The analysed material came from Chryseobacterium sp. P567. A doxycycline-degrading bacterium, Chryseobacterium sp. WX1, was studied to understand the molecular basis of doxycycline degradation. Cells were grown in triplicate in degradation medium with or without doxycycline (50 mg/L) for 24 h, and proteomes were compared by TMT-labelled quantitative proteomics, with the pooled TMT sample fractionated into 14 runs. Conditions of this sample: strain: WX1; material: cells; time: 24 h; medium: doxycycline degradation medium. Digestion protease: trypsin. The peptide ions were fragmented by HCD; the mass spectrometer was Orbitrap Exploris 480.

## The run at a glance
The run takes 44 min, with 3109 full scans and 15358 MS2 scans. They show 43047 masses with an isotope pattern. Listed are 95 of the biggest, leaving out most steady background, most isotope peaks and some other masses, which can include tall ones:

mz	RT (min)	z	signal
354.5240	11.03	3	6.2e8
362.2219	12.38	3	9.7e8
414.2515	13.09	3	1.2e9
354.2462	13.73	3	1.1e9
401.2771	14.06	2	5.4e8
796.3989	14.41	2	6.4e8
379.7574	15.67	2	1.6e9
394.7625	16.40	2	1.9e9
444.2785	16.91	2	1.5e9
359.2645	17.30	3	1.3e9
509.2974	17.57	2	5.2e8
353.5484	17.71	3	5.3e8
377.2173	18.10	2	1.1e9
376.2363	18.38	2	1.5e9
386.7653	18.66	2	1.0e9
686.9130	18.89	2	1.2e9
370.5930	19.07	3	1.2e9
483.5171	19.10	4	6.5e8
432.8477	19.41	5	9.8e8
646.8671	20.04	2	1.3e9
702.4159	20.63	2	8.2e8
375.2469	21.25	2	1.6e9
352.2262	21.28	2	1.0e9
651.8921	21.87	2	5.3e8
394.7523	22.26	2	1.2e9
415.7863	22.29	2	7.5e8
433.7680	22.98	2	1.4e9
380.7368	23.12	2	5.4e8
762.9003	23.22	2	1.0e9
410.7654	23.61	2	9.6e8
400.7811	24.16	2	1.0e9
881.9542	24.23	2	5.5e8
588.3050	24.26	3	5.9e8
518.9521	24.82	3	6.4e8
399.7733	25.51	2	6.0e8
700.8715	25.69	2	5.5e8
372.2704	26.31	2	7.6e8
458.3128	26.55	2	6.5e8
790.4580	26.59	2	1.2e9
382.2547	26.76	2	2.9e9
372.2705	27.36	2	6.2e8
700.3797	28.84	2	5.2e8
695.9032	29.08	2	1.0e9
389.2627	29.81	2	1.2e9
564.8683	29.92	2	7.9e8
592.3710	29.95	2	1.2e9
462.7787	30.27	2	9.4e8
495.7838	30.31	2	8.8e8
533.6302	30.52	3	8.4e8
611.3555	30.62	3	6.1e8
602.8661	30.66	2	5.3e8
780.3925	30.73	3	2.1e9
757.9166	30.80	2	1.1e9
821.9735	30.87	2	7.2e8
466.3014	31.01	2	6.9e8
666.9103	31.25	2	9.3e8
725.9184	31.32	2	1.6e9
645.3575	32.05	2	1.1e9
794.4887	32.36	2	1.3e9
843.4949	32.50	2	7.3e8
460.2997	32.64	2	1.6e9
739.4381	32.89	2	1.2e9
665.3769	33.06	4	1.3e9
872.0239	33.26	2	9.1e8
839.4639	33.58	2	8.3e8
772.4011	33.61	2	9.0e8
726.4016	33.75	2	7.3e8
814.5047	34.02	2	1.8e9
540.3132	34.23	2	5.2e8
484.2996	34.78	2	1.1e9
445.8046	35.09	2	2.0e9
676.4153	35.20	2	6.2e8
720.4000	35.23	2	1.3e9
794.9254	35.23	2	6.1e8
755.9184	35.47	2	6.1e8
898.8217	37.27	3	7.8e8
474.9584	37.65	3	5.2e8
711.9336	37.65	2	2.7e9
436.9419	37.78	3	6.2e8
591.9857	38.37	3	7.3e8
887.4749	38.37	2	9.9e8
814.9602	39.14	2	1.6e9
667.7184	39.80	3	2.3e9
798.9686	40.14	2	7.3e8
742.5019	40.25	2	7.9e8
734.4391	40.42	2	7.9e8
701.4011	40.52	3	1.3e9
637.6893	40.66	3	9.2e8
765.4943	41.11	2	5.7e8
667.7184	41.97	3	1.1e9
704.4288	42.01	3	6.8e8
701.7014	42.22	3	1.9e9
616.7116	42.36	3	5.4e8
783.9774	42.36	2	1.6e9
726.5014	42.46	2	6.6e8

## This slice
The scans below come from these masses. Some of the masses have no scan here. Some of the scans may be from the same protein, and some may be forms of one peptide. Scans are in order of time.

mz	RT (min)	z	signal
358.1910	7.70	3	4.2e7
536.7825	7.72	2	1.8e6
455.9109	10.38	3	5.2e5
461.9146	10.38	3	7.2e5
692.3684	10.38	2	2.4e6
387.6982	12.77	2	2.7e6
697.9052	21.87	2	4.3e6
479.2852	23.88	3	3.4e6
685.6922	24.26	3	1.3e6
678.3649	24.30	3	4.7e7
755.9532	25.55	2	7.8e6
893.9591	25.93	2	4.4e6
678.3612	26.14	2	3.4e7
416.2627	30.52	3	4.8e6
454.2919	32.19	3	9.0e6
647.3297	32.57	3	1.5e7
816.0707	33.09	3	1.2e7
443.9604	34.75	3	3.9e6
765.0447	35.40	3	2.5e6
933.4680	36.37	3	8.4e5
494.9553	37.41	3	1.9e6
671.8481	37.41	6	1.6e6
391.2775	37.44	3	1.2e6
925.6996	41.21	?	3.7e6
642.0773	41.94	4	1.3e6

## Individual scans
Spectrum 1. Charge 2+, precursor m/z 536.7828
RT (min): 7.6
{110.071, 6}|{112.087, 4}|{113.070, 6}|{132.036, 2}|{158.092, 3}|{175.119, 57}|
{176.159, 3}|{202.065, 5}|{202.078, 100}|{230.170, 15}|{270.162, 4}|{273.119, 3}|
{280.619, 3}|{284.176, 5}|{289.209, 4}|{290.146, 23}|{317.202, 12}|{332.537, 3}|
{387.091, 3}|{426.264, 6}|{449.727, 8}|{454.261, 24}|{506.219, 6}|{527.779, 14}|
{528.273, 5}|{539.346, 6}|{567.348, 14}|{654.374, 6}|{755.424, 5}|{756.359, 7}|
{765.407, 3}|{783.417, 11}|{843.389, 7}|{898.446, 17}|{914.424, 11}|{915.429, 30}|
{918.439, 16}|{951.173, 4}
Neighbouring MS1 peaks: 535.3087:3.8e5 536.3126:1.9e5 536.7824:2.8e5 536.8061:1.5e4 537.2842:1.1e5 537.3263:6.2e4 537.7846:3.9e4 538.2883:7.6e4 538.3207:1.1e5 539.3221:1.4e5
Ions assigned: 175.119 = y1, 290.146 = y2, 506.219 = y4, 756.359 = y6, 317.202 = b1, 454.261 = b2, 567.348 = b3, 654.374 = b4, 783.417 = b5, 898.446 = b6, 449.727 = b6++, 158.092 = y1-NH3, 273.119 = y2-NH3, 765.407 = b5-H2O, 289.209 = a1, 426.264 = a2, 539.346 = a3, 755.424 = a5, 527.779 = precursor-H2O++, 528.273 = precursor-NH3++, 110.071 = H immonium, 112.087 = R-NH3 immonium, 230.170 = tag ion
Suggested sequence: [TMT6plex]-SHISEDR (prob. 0.85) or none of these (prob. 0.15)

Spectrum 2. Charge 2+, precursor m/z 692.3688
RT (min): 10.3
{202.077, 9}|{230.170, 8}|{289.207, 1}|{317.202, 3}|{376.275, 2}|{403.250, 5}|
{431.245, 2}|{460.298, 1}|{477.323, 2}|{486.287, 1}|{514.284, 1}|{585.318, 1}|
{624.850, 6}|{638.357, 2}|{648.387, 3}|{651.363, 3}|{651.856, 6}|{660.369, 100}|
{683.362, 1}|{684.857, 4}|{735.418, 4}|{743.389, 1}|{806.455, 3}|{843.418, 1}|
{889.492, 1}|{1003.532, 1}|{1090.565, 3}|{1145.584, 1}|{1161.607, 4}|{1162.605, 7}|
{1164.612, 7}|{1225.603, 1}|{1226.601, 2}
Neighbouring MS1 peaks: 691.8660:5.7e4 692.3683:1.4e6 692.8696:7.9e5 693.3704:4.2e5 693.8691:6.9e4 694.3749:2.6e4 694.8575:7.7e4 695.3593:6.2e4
Ions assigned: 376.275 = y1, 477.323 = y2, 648.387 = y4, 735.418 = y5, 806.455 = y6, 317.202 = b1, 431.245 = b2, 460.298 = y2-NH3, 889.492 = y7-CH4SO, 1003.532 = y8-CH4SO, 514.284 = b3-CH4SO, 585.318 = b4-CH4SO, 843.418 = b7-CH4SO, 289.207 = a1, 403.250 = a2, 660.369 = precursor-CH4SO++, 683.362 = precursor-H2O++, 230.170 = tag ion
Suggested sequence: [TMT6plex]-SNM[Oxidation]ASGNTK[TMT6plex] (prob. 0.90)

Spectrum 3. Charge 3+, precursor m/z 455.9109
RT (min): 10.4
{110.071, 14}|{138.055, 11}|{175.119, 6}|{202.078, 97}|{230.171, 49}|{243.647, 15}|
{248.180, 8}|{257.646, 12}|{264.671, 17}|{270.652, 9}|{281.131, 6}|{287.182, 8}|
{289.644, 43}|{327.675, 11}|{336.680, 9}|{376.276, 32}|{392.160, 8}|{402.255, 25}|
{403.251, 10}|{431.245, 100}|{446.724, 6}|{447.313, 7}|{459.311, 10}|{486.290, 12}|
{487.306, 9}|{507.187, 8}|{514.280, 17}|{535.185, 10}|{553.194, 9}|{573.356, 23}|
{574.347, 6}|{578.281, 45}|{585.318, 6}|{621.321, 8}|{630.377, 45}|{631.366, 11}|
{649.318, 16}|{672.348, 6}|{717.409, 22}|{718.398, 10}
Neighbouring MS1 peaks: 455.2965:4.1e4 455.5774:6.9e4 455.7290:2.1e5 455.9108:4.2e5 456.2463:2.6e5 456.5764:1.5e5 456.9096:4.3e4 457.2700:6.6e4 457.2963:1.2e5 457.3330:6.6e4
Compared with scan 2, this peptide measures about 18.01 Da lighter. Recurring here: scan 2's b2 and y1. Moved by the same mass: that scan's y2 to 459.311, y4 to 630.377, y5 to 717.409.
Ions assigned: 376.276 = y1, 459.311 = y2, 573.356 = y3, 287.182 = y3++, 630.377 = y4, 717.409 = y5, 431.245 = b2, 578.281 = b3, 649.318 = b4, 514.280 = b3-CH4SO, 585.318 = b4-CH4SO, 672.348 = b5-CH4SO, 403.251 = a2, 621.321 = a4, 230.171 = tag ion
Suggested sequence: [TMT6plex]-SNM[Oxidation]ASGNT[Dehydrated]K[TMT6plex] (prob. 0.90)

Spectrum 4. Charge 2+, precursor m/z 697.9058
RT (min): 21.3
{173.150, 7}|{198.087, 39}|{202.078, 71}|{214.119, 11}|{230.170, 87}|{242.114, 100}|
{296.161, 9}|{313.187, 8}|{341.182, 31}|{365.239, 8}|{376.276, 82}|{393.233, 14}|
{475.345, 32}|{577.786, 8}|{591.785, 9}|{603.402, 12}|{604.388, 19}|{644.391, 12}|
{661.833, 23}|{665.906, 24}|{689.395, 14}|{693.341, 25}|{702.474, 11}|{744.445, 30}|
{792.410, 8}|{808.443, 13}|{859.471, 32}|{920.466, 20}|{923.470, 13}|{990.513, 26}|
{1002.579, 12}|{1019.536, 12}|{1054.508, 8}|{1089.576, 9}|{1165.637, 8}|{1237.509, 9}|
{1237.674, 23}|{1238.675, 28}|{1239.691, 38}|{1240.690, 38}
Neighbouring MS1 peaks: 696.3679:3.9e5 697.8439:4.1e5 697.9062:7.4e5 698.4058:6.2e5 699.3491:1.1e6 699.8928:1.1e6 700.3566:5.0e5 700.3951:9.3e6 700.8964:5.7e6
Ions assigned: 376.276 = y1, 475.345 = y2, 603.402 = y3, 702.474 = y4, 1002.579 = y7, 393.233 = b1, 693.341 = b4, 792.410 = b5, 920.466 = b6, 1019.536 = b7, 365.239 = a1, 689.395 = precursor-NH3++, 230.170 = tag ion
Suggested sequence: [TMT6plex]-YQGN[Deamidated]VQVK[TMT6plex] (prob. 0.70) or [TMT6plex]-YQ[Deamidated]GNVQVK[TMT6plex] (prob. 0.30)
The doubt is over which residue is modified.

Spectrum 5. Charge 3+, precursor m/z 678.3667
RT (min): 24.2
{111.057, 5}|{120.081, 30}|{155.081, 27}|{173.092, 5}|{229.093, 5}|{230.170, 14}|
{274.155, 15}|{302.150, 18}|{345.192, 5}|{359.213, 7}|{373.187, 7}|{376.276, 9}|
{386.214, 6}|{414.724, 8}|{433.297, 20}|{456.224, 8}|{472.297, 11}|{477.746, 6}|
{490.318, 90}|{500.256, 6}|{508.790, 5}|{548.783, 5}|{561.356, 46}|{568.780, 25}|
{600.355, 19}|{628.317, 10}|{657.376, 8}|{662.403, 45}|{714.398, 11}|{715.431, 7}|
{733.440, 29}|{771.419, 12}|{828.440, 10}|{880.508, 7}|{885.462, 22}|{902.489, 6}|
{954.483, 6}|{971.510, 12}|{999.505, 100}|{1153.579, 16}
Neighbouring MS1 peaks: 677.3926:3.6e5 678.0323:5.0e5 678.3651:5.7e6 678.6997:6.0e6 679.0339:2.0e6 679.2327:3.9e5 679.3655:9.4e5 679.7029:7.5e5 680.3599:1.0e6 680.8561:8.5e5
Ions assigned: 376.276 = y1, 433.297 = y2, 490.318 = y3, 561.356 = y4, 662.403 = y5, 733.440 = y6, 880.508 = y7, 359.213 = b1, 472.297 = b2, 600.355 = b3, 657.376 = b4, 714.398 = b5, 771.419 = b6, 828.440 = b7, 885.462 = b8, 999.505 = b9, 1153.579 = b11, 715.431 = y6-H2O, 508.790 = y9-H2O++, 971.510 = a9, 155.081 = int(PG), 173.092 = int(AT), 229.093 = int(GGN), 302.150 = int(PGF), 373.187 = int(PGFA), 120.081 = F immonium, 230.170 = tag ion
Suggested sequence: [TMT6plex]-EIQGGGGGNPGFATAGGK[TMT6plex] (prob. 0.99)

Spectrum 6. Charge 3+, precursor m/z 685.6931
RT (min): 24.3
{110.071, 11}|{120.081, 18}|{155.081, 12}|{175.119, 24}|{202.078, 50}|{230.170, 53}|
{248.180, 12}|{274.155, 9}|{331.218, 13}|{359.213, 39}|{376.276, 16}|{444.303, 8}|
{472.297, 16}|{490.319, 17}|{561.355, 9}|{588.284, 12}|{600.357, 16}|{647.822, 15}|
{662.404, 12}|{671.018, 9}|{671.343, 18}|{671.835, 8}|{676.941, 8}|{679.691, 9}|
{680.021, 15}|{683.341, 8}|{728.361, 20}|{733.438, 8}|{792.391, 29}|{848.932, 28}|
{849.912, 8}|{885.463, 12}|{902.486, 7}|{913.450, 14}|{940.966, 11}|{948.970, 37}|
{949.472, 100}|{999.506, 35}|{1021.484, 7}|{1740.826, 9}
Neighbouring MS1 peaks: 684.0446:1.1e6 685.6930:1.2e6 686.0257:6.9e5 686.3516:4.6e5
Ions assigned: no assignments
Suggested sequence: no peptide assigned

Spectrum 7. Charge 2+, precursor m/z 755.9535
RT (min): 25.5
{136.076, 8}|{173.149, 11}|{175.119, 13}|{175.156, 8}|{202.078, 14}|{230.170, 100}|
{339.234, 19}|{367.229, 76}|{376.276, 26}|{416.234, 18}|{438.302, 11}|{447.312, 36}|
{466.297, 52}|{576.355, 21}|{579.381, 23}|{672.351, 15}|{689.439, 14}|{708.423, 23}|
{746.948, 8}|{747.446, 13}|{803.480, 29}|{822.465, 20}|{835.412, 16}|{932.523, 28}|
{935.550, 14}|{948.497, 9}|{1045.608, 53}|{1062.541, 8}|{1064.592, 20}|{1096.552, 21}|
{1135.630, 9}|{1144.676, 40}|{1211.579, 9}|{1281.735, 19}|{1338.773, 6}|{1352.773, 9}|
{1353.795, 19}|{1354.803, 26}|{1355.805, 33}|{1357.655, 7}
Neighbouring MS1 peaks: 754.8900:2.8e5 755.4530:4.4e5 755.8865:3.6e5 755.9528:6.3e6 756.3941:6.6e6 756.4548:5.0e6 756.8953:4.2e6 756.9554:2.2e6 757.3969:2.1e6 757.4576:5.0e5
Ions assigned: 376.276 = y1, 447.312 = y2, 576.355 = y3, 689.439 = y4, 803.480 = y5, 932.523 = y6, 1045.608 = y7, 1144.676 = y8, 367.229 = b1, 466.297 = b2, 579.381 = b3, 708.423 = b4, 822.465 = b5, 935.550 = b6, 1064.592 = b7, 1135.630 = b8, 339.234 = a1, 438.302 = a2, 746.948 = precursor-H2O++, 747.446 = precursor-NH3++, 230.170 = tag ion
Suggested sequence: [TMT6plex]-HVLENLEAK[TMT6plex] (prob. 0.99)

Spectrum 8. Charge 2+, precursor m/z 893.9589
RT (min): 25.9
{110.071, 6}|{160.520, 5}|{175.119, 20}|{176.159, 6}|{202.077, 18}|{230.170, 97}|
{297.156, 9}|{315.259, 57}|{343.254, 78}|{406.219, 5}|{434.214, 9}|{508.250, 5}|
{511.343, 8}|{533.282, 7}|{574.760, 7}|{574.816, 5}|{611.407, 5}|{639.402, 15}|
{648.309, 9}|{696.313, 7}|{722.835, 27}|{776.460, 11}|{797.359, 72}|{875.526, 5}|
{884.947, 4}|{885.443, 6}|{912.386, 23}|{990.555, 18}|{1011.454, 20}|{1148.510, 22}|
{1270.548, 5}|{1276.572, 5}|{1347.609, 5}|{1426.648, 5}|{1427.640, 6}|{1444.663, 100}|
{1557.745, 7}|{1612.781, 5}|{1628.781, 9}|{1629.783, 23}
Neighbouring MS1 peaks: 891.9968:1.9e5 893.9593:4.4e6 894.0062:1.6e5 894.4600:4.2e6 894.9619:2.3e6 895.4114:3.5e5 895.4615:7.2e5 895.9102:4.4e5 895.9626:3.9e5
Ions assigned: 175.119 = y1, 508.250 = y4, 696.313 = y6, 797.359 = y7, 912.386 = y8, 1011.454 = y9, 1148.510 = y10, 574.760 = y10++, 1276.572 = y11, 1347.609 = y12, 1444.663 = y13, 722.835 = y13++, 343.254 = b1, 511.343 = b3, 639.402 = b4, 776.460 = b5, 875.526 = b6, 990.555 = b7, 574.816 = b9++, 1426.648 = y13-H2O, 1427.640 = y13-NH3, 315.259 = a1, 611.407 = a4, 884.947 = precursor-H2O++, 885.443 = precursor-NH3++, 297.156 = int(PAQ), 434.214 = int(PAQH), 533.282 = int(PAQHV), 648.309 = int(PAQHVD), 110.071 = H immonium, 230.170 = tag ion
Suggested sequence: [TMT6plex]-LPAQHVDTGMGFER (prob. 0.99)

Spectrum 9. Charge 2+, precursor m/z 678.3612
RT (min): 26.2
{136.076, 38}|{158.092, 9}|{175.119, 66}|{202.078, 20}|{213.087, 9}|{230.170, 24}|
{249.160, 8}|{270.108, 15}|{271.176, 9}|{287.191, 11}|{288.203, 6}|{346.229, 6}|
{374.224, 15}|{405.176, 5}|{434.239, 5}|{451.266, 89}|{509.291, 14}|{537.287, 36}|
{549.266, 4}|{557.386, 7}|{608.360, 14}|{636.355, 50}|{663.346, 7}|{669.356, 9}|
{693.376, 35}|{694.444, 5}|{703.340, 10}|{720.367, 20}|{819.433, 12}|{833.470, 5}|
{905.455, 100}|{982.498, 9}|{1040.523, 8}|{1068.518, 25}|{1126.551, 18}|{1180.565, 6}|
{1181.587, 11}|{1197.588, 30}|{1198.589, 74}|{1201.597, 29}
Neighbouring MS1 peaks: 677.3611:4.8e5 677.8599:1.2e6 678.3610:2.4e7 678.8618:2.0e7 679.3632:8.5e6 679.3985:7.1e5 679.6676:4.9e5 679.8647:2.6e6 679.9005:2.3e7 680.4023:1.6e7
Ions assigned: 175.119 = y1, 288.203 = y2, 451.266 = y3, 663.346 = y5, 720.367 = y6, 819.433 = y7, 982.498 = y8, 287.191 = b1, 374.224 = b2, 537.287 = b3, 636.355 = b4, 693.376 = b5, 905.455 = b7, 1068.518 = b8, 158.092 = y1-NH3, 271.176 = y2-NH3, 434.239 = y3-NH3, 549.266 = y4-NH3, 703.340 = y6-NH3, 346.229 = a2, 509.291 = a3, 608.360 = a4, 1040.523 = a8, 669.356 = precursor-H2O++, 213.087 = int(PD), 270.108 = int(GPD), 136.076 = Y immonium, 230.170 = tag ion
Suggested sequence: [TMT6plex]-GSYVGPDYLR (prob. 0.99)

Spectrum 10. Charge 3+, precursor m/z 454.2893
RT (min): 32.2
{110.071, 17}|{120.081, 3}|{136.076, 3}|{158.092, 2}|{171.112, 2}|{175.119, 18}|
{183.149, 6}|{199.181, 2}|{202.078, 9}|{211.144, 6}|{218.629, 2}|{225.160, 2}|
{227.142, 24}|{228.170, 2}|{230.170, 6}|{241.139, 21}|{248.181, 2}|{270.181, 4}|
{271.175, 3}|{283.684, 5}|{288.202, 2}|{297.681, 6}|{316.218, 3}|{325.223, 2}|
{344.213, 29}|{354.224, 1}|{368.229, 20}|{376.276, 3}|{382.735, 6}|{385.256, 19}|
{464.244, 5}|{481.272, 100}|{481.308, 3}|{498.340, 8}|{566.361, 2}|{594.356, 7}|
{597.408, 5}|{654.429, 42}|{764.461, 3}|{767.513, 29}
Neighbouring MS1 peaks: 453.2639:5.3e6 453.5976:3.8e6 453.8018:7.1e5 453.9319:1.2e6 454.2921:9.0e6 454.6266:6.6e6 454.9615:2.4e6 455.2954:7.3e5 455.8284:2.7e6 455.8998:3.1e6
Ions assigned: 175.119 = y1, 288.202 = y2, 385.256 = y3, 498.340 = y4, 597.408 = y5, 654.429 = y6, 767.513 = y7, 344.213 = b1, 481.272 = b2, 241.139 = b2++, 594.356 = b3, 297.681 = b3++, 354.224 = b4++, 764.461 = b5, 382.735 = b5++, 158.092 = y1-NH3, 271.175 = y2-NH3, 368.229 = y3-NH3, 481.308 = y4-NH3, 464.244 = b2-NH3, 316.218 = a1, 566.361 = a3, 171.112 = int(LG), 183.149 = int(IP-CO), 211.144 = int(IP), 270.181 = int(LGV), 110.071 = H immonium, 230.170 = tag ion
Suggested sequence: [TMT6plex]-NHILGVIPLR (prob. 0.90)

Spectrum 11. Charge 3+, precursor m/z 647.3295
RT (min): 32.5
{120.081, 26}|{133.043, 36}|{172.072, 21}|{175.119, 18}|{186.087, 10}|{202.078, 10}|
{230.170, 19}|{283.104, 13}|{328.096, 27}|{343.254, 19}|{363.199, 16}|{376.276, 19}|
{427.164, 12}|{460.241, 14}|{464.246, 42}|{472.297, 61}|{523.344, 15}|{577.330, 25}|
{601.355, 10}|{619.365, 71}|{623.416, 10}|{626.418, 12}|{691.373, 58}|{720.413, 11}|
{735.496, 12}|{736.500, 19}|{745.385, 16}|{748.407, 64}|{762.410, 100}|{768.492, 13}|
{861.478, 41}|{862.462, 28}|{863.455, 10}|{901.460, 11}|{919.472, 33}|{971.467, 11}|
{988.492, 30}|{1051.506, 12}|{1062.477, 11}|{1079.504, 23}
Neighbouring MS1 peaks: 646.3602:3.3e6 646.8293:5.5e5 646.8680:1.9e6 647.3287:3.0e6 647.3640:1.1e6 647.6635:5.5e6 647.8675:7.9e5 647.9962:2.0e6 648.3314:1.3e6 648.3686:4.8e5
Ions assigned: 175.119 = y1, 363.199 = y3, 464.246 = y4, 577.330 = y5, 691.373 = y6, 762.410 = y7, 861.478 = y8, 343.254 = b1, 472.297 = b2, 619.365 = b3, 748.407 = b4, 919.472 = b6, 1079.504 = b7, 745.385 = y7-NH3, 601.355 = b3-H2O, 901.460 = b6-H2O, 1062.477 = b7-NH3, 720.413 = a4, 1051.506 = a7, 172.072 = int(NG), 186.087 = int(AN), 120.081 = F immonium, 133.043 = C(cam) immonium, 230.170 = tag ion
Suggested sequence: [TMT6plex]-IEFENGC[Carbamidomethyl]VANLTTSR (prob. 0.99)

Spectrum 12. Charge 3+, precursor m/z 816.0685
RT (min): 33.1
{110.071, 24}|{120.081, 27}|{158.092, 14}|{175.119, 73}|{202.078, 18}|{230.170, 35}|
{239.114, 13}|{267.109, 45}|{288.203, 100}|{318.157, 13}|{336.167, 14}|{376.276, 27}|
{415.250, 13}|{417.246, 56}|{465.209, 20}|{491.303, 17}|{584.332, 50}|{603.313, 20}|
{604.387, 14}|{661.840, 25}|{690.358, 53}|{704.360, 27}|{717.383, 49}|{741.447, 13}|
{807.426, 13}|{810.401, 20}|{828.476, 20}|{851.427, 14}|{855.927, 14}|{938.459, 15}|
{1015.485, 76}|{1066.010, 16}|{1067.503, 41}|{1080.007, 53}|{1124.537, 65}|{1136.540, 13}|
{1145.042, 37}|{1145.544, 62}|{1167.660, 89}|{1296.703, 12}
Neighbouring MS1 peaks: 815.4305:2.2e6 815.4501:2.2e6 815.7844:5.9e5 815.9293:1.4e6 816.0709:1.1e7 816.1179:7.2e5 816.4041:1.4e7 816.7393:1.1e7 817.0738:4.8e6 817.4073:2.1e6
Ions assigned: 175.119 = y1, 288.203 = y2, 417.246 = y3, 1124.537 = y9, 690.358 = y11++, 415.250 = b2, 603.313 = b4, 704.360 = b5, 851.427 = b6, 938.459 = b7, 1067.503 = b8, 661.840 = b10++, 855.927 = b13++, 1015.485 = b16++, 1080.007 = b17++, 1136.540 = b18++, 158.092 = y1-NH3, 810.401 = precursor-NH3+++, 120.081 = F immonium, 230.170 = tag ion
Suggested sequence: [TMT6plex]-GQGMTFSEVRPYQFGDEIR (prob. 0.99)

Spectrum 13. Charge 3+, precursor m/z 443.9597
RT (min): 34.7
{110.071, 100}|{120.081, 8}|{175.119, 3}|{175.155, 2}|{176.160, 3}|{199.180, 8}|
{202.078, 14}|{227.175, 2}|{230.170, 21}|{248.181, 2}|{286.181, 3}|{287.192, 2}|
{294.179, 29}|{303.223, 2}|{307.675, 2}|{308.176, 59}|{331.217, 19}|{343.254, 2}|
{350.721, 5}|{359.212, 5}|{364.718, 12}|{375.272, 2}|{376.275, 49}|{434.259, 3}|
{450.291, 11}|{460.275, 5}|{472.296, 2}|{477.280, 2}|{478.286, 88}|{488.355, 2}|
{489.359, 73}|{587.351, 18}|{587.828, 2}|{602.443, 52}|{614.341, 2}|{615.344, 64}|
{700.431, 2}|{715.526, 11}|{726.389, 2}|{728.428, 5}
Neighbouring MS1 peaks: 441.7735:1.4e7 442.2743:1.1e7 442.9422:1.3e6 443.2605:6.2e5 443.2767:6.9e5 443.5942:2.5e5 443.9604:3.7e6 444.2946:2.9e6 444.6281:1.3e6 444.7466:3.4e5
Ions assigned: 376.275 = y1, 489.359 = y2, 602.443 = y3, 715.526 = y4, 331.217 = b1, 478.286 = b2, 615.344 = b3, 308.176 = b3++, 728.428 = b4, 364.718 = b4++, 460.275 = b2-H2O, 303.223 = a1, 450.291 = a2, 587.351 = a3, 700.431 = a4, 199.180 = int(LL-CO), 227.175 = int(LL), 110.071 = H immonium, 120.081 = F immonium, 230.170 = tag ion
Suggested sequence: [TMT6plex]-TFHLLLK[TMT6plex] (prob. 0.99)

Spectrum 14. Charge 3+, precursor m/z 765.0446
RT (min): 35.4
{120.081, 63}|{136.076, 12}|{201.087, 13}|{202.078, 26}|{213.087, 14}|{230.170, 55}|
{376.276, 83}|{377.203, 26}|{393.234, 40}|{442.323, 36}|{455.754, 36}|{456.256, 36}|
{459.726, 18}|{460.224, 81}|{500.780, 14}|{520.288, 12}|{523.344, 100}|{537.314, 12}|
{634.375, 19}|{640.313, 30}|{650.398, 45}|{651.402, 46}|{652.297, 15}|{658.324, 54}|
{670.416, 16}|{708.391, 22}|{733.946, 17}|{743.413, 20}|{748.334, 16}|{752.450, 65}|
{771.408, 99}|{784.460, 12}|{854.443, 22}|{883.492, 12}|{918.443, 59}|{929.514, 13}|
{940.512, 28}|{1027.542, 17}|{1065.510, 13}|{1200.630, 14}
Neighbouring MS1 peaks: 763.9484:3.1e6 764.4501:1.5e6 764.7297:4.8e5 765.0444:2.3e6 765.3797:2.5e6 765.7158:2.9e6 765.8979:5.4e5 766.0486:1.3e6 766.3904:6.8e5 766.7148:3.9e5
Ions assigned: 376.276 = y1, 523.344 = y2, 651.402 = y3, 752.450 = y4, 883.492 = y5, 940.512 = y6, 1027.542 = y7, 460.224 = b2, 658.324 = b4, 771.408 = b5, 918.443 = b6, 1065.510 = b7, 634.375 = y3-NH3, 640.313 = b4-H2O, 854.443 = b6-CH4SO, 743.413 = a5, 213.087 = int(DP), 120.081 = F immonium, 230.170 = tag ion
Suggested sequence: [TMT6plex]-DDPTLM[Oxidation]FSNSGMTQFK[TMT6plex] (prob. 0.99)

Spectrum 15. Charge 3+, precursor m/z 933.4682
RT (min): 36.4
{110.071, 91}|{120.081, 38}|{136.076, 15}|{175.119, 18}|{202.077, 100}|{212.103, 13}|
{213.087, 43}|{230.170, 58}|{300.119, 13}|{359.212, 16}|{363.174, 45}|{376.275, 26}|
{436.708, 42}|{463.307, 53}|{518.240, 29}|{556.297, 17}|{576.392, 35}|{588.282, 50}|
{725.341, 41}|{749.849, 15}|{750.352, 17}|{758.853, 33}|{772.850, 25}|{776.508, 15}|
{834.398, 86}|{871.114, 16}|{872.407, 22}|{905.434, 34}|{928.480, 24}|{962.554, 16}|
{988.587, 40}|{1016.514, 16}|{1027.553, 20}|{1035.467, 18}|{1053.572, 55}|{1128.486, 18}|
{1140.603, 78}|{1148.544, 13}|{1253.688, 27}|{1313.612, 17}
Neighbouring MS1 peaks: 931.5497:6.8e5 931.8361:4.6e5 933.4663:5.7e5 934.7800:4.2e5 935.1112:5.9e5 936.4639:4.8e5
Ions assigned: 175.119 = y1, 1053.572 = y9, 1140.603 = y10, 1253.688 = y11, 588.282 = b3, 725.341 = b4, 363.174 = b4++, 872.407 = b5, 436.708 = b5++, 1035.467 = b6, 518.240 = b6++, 772.850 = b11++, 110.071 = H immonium, 120.081 = F immonium, 136.076 = Y immonium, 230.170 = tag ion
Suggested sequence: [TMT6plex]-NEDHFYLSN[Deamidated]GHISPVFYSTLAR with an M+1 precursor (prob. 0.90)

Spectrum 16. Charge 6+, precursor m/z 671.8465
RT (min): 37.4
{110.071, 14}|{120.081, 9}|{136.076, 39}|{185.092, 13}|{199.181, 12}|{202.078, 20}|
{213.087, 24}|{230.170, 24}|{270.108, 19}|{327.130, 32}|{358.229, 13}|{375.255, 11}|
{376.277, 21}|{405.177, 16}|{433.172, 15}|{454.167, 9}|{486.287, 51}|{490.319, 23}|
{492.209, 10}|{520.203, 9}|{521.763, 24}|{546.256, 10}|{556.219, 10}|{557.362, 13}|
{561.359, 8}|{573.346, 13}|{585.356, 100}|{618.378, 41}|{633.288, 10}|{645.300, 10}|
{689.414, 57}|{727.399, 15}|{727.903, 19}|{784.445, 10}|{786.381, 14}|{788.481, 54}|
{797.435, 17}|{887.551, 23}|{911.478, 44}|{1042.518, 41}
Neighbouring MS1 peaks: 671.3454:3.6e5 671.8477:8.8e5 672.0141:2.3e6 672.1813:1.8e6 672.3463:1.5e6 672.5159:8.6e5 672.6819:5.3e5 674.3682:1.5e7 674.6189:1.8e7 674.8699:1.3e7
Ions assigned: 376.277 = y1, 490.319 = y2, 561.359 = y3, 618.378 = y4, 689.414 = y5, 788.481 = y6, 887.551 = y7, 727.399 = y12++, 358.229 = b1, 486.287 = b2, 585.356 = b3, 797.435 = b5, 911.478 = b6, 1042.518 = b7, 557.362 = a3, 185.092 = int(PS), 213.087 = int(PD), 270.108 = int(PDG), 327.130 = int(PDN), 433.172 = int(PDGY), 454.167 = int(SN[Deamidated]NH), 546.256 = int(PDGYI), 110.071 = H immonium, 136.076 = Y immonium, 230.170 = tag ion, 727.903 = y12++ isotope
Suggested sequence: [TMT6plex]-QQVPDNMPSGMGSGVIISPDGYIISN[Deamidated]NHVVAGANK[TMT6plex] (prob. 0.45) or [TMT6plex]-QQVPDNMPSGMGSGVIISPDGYIISNN[Deamidated]HVVAGANK[TMT6plex] (prob. 0.40) or none of these (prob. 0.15)
The doubt is over which residue is modified.

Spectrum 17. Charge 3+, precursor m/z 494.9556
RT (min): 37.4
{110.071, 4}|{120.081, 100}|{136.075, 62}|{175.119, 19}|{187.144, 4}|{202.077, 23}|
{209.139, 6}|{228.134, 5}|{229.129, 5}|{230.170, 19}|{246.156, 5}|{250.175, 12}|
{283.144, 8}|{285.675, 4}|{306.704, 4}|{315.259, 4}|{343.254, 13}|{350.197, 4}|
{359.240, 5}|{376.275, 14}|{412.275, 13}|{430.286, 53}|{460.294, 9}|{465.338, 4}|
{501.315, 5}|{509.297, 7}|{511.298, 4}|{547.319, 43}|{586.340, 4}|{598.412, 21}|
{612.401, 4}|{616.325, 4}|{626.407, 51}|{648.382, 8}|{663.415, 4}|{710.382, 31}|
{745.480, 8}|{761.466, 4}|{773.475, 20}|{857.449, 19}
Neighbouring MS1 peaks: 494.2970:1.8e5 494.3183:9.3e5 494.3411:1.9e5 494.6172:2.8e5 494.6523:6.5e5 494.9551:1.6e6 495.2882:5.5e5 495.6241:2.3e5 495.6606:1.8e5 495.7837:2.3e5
Ions assigned: 175.119 = y1, 246.156 = y2, 359.240 = y3, 547.319 = y5, 710.382 = y6, 857.449 = y7, 343.254 = b1, 430.286 = b2, 626.407 = b4, 773.475 = b5, 229.129 = y2-NH3, 412.275 = b2-H2O, 315.259 = a1, 598.412 = a4, 745.480 = a5, 120.081 = F immonium, 136.075 = Y immonium, 230.170 = tag ion
Suggested sequence: [TMT6plex]-ISPVFYSTLAR (prob. 0.99)

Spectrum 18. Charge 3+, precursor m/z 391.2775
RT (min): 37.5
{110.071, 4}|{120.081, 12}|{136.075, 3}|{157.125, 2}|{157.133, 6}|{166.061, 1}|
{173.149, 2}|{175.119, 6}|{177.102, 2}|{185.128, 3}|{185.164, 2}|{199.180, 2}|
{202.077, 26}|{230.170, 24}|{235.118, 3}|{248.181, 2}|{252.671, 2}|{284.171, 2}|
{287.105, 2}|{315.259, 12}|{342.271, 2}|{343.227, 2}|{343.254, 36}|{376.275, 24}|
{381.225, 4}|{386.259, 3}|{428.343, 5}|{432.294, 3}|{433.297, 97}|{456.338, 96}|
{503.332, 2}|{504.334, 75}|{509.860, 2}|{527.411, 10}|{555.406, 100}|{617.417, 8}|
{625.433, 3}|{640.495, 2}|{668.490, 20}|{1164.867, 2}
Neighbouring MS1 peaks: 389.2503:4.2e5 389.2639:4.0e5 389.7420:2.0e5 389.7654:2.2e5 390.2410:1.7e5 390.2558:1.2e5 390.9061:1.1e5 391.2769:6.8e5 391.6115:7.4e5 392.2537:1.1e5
Ions assigned: 376.275 = y1, 433.297 = y2, 504.334 = y3, 252.671 = y3++, 617.417 = y4, 343.254 = b1, 456.338 = b2, 555.406 = b3, 668.490 = b4, 315.259 = a1, 428.343 = a2, 527.411 = a3, 640.495 = a4, 157.133 = int(LA-CO), 185.128 = int(LA), 230.170 = tag ion
Suggested sequence: [TMT6plex]-ILVLAGK[TMT6plex] (prob. 0.98)

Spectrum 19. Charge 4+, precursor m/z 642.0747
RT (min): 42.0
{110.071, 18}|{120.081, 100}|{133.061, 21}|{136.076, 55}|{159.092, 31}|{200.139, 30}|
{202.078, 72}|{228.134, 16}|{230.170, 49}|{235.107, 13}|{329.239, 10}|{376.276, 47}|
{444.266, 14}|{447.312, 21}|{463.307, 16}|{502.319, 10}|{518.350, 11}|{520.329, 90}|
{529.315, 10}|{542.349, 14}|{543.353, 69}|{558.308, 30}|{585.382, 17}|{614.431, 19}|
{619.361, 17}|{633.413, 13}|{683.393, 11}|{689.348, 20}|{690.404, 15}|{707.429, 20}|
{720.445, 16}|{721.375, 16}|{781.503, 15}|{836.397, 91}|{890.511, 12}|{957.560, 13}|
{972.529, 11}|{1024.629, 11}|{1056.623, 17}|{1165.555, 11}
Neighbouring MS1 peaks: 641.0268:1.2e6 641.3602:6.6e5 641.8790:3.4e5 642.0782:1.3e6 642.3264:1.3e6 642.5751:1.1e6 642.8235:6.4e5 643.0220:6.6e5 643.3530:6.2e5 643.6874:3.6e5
Ions assigned: 376.276 = y1, 463.307 = y2, 520.329 = y3, 633.413 = y4, 720.445 = y5, 329.239 = b1, 444.266 = b2, 558.308 = b3, 721.375 = b4, 836.397 = b5, 1165.555 = b8, 502.319 = y3-H2O, 890.511 = y7-CH4SO, 120.081 = F immonium, 136.076 = Y immonium, 230.170 = tag ion
Suggested sequence: [TMT6plex]-VDNYDITDFADLSM[Oxidation]SIGSK[TMT6plex] (prob. 0.99)

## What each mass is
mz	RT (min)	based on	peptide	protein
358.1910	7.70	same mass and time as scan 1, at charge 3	[TMT6plex]-SHISEDR	alaS
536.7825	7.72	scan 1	[TMT6plex]-SHISEDR	alaS
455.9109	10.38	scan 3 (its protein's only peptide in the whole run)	[TMT6plex]-SNM[Oxidation]ASGNT[Dehydrated]K[TMT6plex]	Uncharacterized protein (A0A411DSL0) (rests on one peptide)
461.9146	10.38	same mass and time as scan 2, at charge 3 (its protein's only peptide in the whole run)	[TMT6plex]-SNM[Oxidation]ASGNTK[TMT6plex]	Uncharacterized protein (A0A411DSL0) (rests on one peptide)
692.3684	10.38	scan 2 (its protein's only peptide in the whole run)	[TMT6plex]-SNM[Oxidation]ASGNTK[TMT6plex]	Uncharacterized protein (A0A411DSL0) (rests on one peptide)
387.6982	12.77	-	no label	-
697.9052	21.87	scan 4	[TMT6plex]-YQGN[Deamidated]VQVK[TMT6plex] (site uncertain)	PDZ domain-containing protein (A0A411DNM0)
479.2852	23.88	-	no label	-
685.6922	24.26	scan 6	no label	-
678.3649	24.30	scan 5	[TMT6plex]-EIQGGGGGNPGFATAGGK[TMT6plex]	alaS
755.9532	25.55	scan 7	[TMT6plex]-HVLENLEAK[TMT6plex]	Alpha/beta hydrolase (A0A411DHZ7)
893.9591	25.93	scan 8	[TMT6plex]-LPAQHVDTGMGFER	alaS
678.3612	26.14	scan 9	[TMT6plex]-GSYVGPDYLR	alaS
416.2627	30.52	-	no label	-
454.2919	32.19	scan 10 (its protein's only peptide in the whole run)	[TMT6plex]-NHILGVIPLR	tilS (rests on one peptide)
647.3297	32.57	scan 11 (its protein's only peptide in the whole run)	[TMT6plex]-IEFENGC[Carbamidomethyl]VANLTTSR	Gfo/Idh/MocA family oxidoreductase (A0A411DMG7) (rests on one peptide)
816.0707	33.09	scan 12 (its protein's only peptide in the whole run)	[TMT6plex]-GQGMTFSEVRPYQFGDEIR	DUF58 domain-containing protein (A0AAD0YZU6) (rests on one peptide)
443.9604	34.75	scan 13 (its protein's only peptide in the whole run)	[TMT6plex]-TFHLLLK[TMT6plex]	Nucleotidyltransferase domain-containing protein (A0A411DQI8) (rests on one peptide)
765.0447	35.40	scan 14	[TMT6plex]-DDPTLM[Oxidation]FSNSGMTQFK[TMT6plex]	alaS
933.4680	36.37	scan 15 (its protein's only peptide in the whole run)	[TMT6plex]-NEDHFYLSN[Deamidated]GHISPVFYSTLAR with an M+1 precursor	Transketolase (A0A0N0IV37) (rests on one peptide)
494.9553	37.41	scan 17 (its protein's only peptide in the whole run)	[TMT6plex]-ISPVFYSTLAR	Transketolase (A0A0N0IV37) (rests on one peptide)
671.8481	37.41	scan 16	[TMT6plex]-QQVPDNMPSGMGSGVIISPDGYIISN[Deamidated]NHVVAGANK[TMT6plex] (site uncertain)	PDZ domain-containing protein (A0A411DNM0)
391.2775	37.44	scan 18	[TMT6plex]-ILVLAGK[TMT6plex]	Alpha/beta hydrolase (A0A411DHZ7)
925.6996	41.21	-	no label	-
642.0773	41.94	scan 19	[TMT6plex]-VDNYDITDFADLSM[Oxidation]SIGSK[TMT6plex]	PDZ domain-containing protein (A0A411DNM0)

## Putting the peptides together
- Scans 1, 5, 8, 9 and 14: 5 peptides of Alanine--tRNA ligase (alaS, A0AAD0Z382, Chryseobacterium indologenes). These scans cover residues 31-46, 149-155, 228-241, 586-595 and 835-852 of its 867 residues.
- Scans 4, 16 and 19: 3 peptides of PDZ domain-containing protein (EU348_12490, A0A411DNM0, Chryseobacterium indologenes). These scans cover residues 111-145, 359-377 and 485-492 of its 508 residues.
- Scans 7 and 18: 2 peptides of Alpha/beta hydrolase (EU348_01825, A0A411DHZ7, Chryseobacterium indologenes). These scans cover residues 188-203 of its 260 residues.
- Scans 15 and 17: 2 peptides of Transketolase (AOB46_15700, A0A0N0IV37, Chryseobacterium indologenes). These scans cover residues 61-82 of its 283 residues.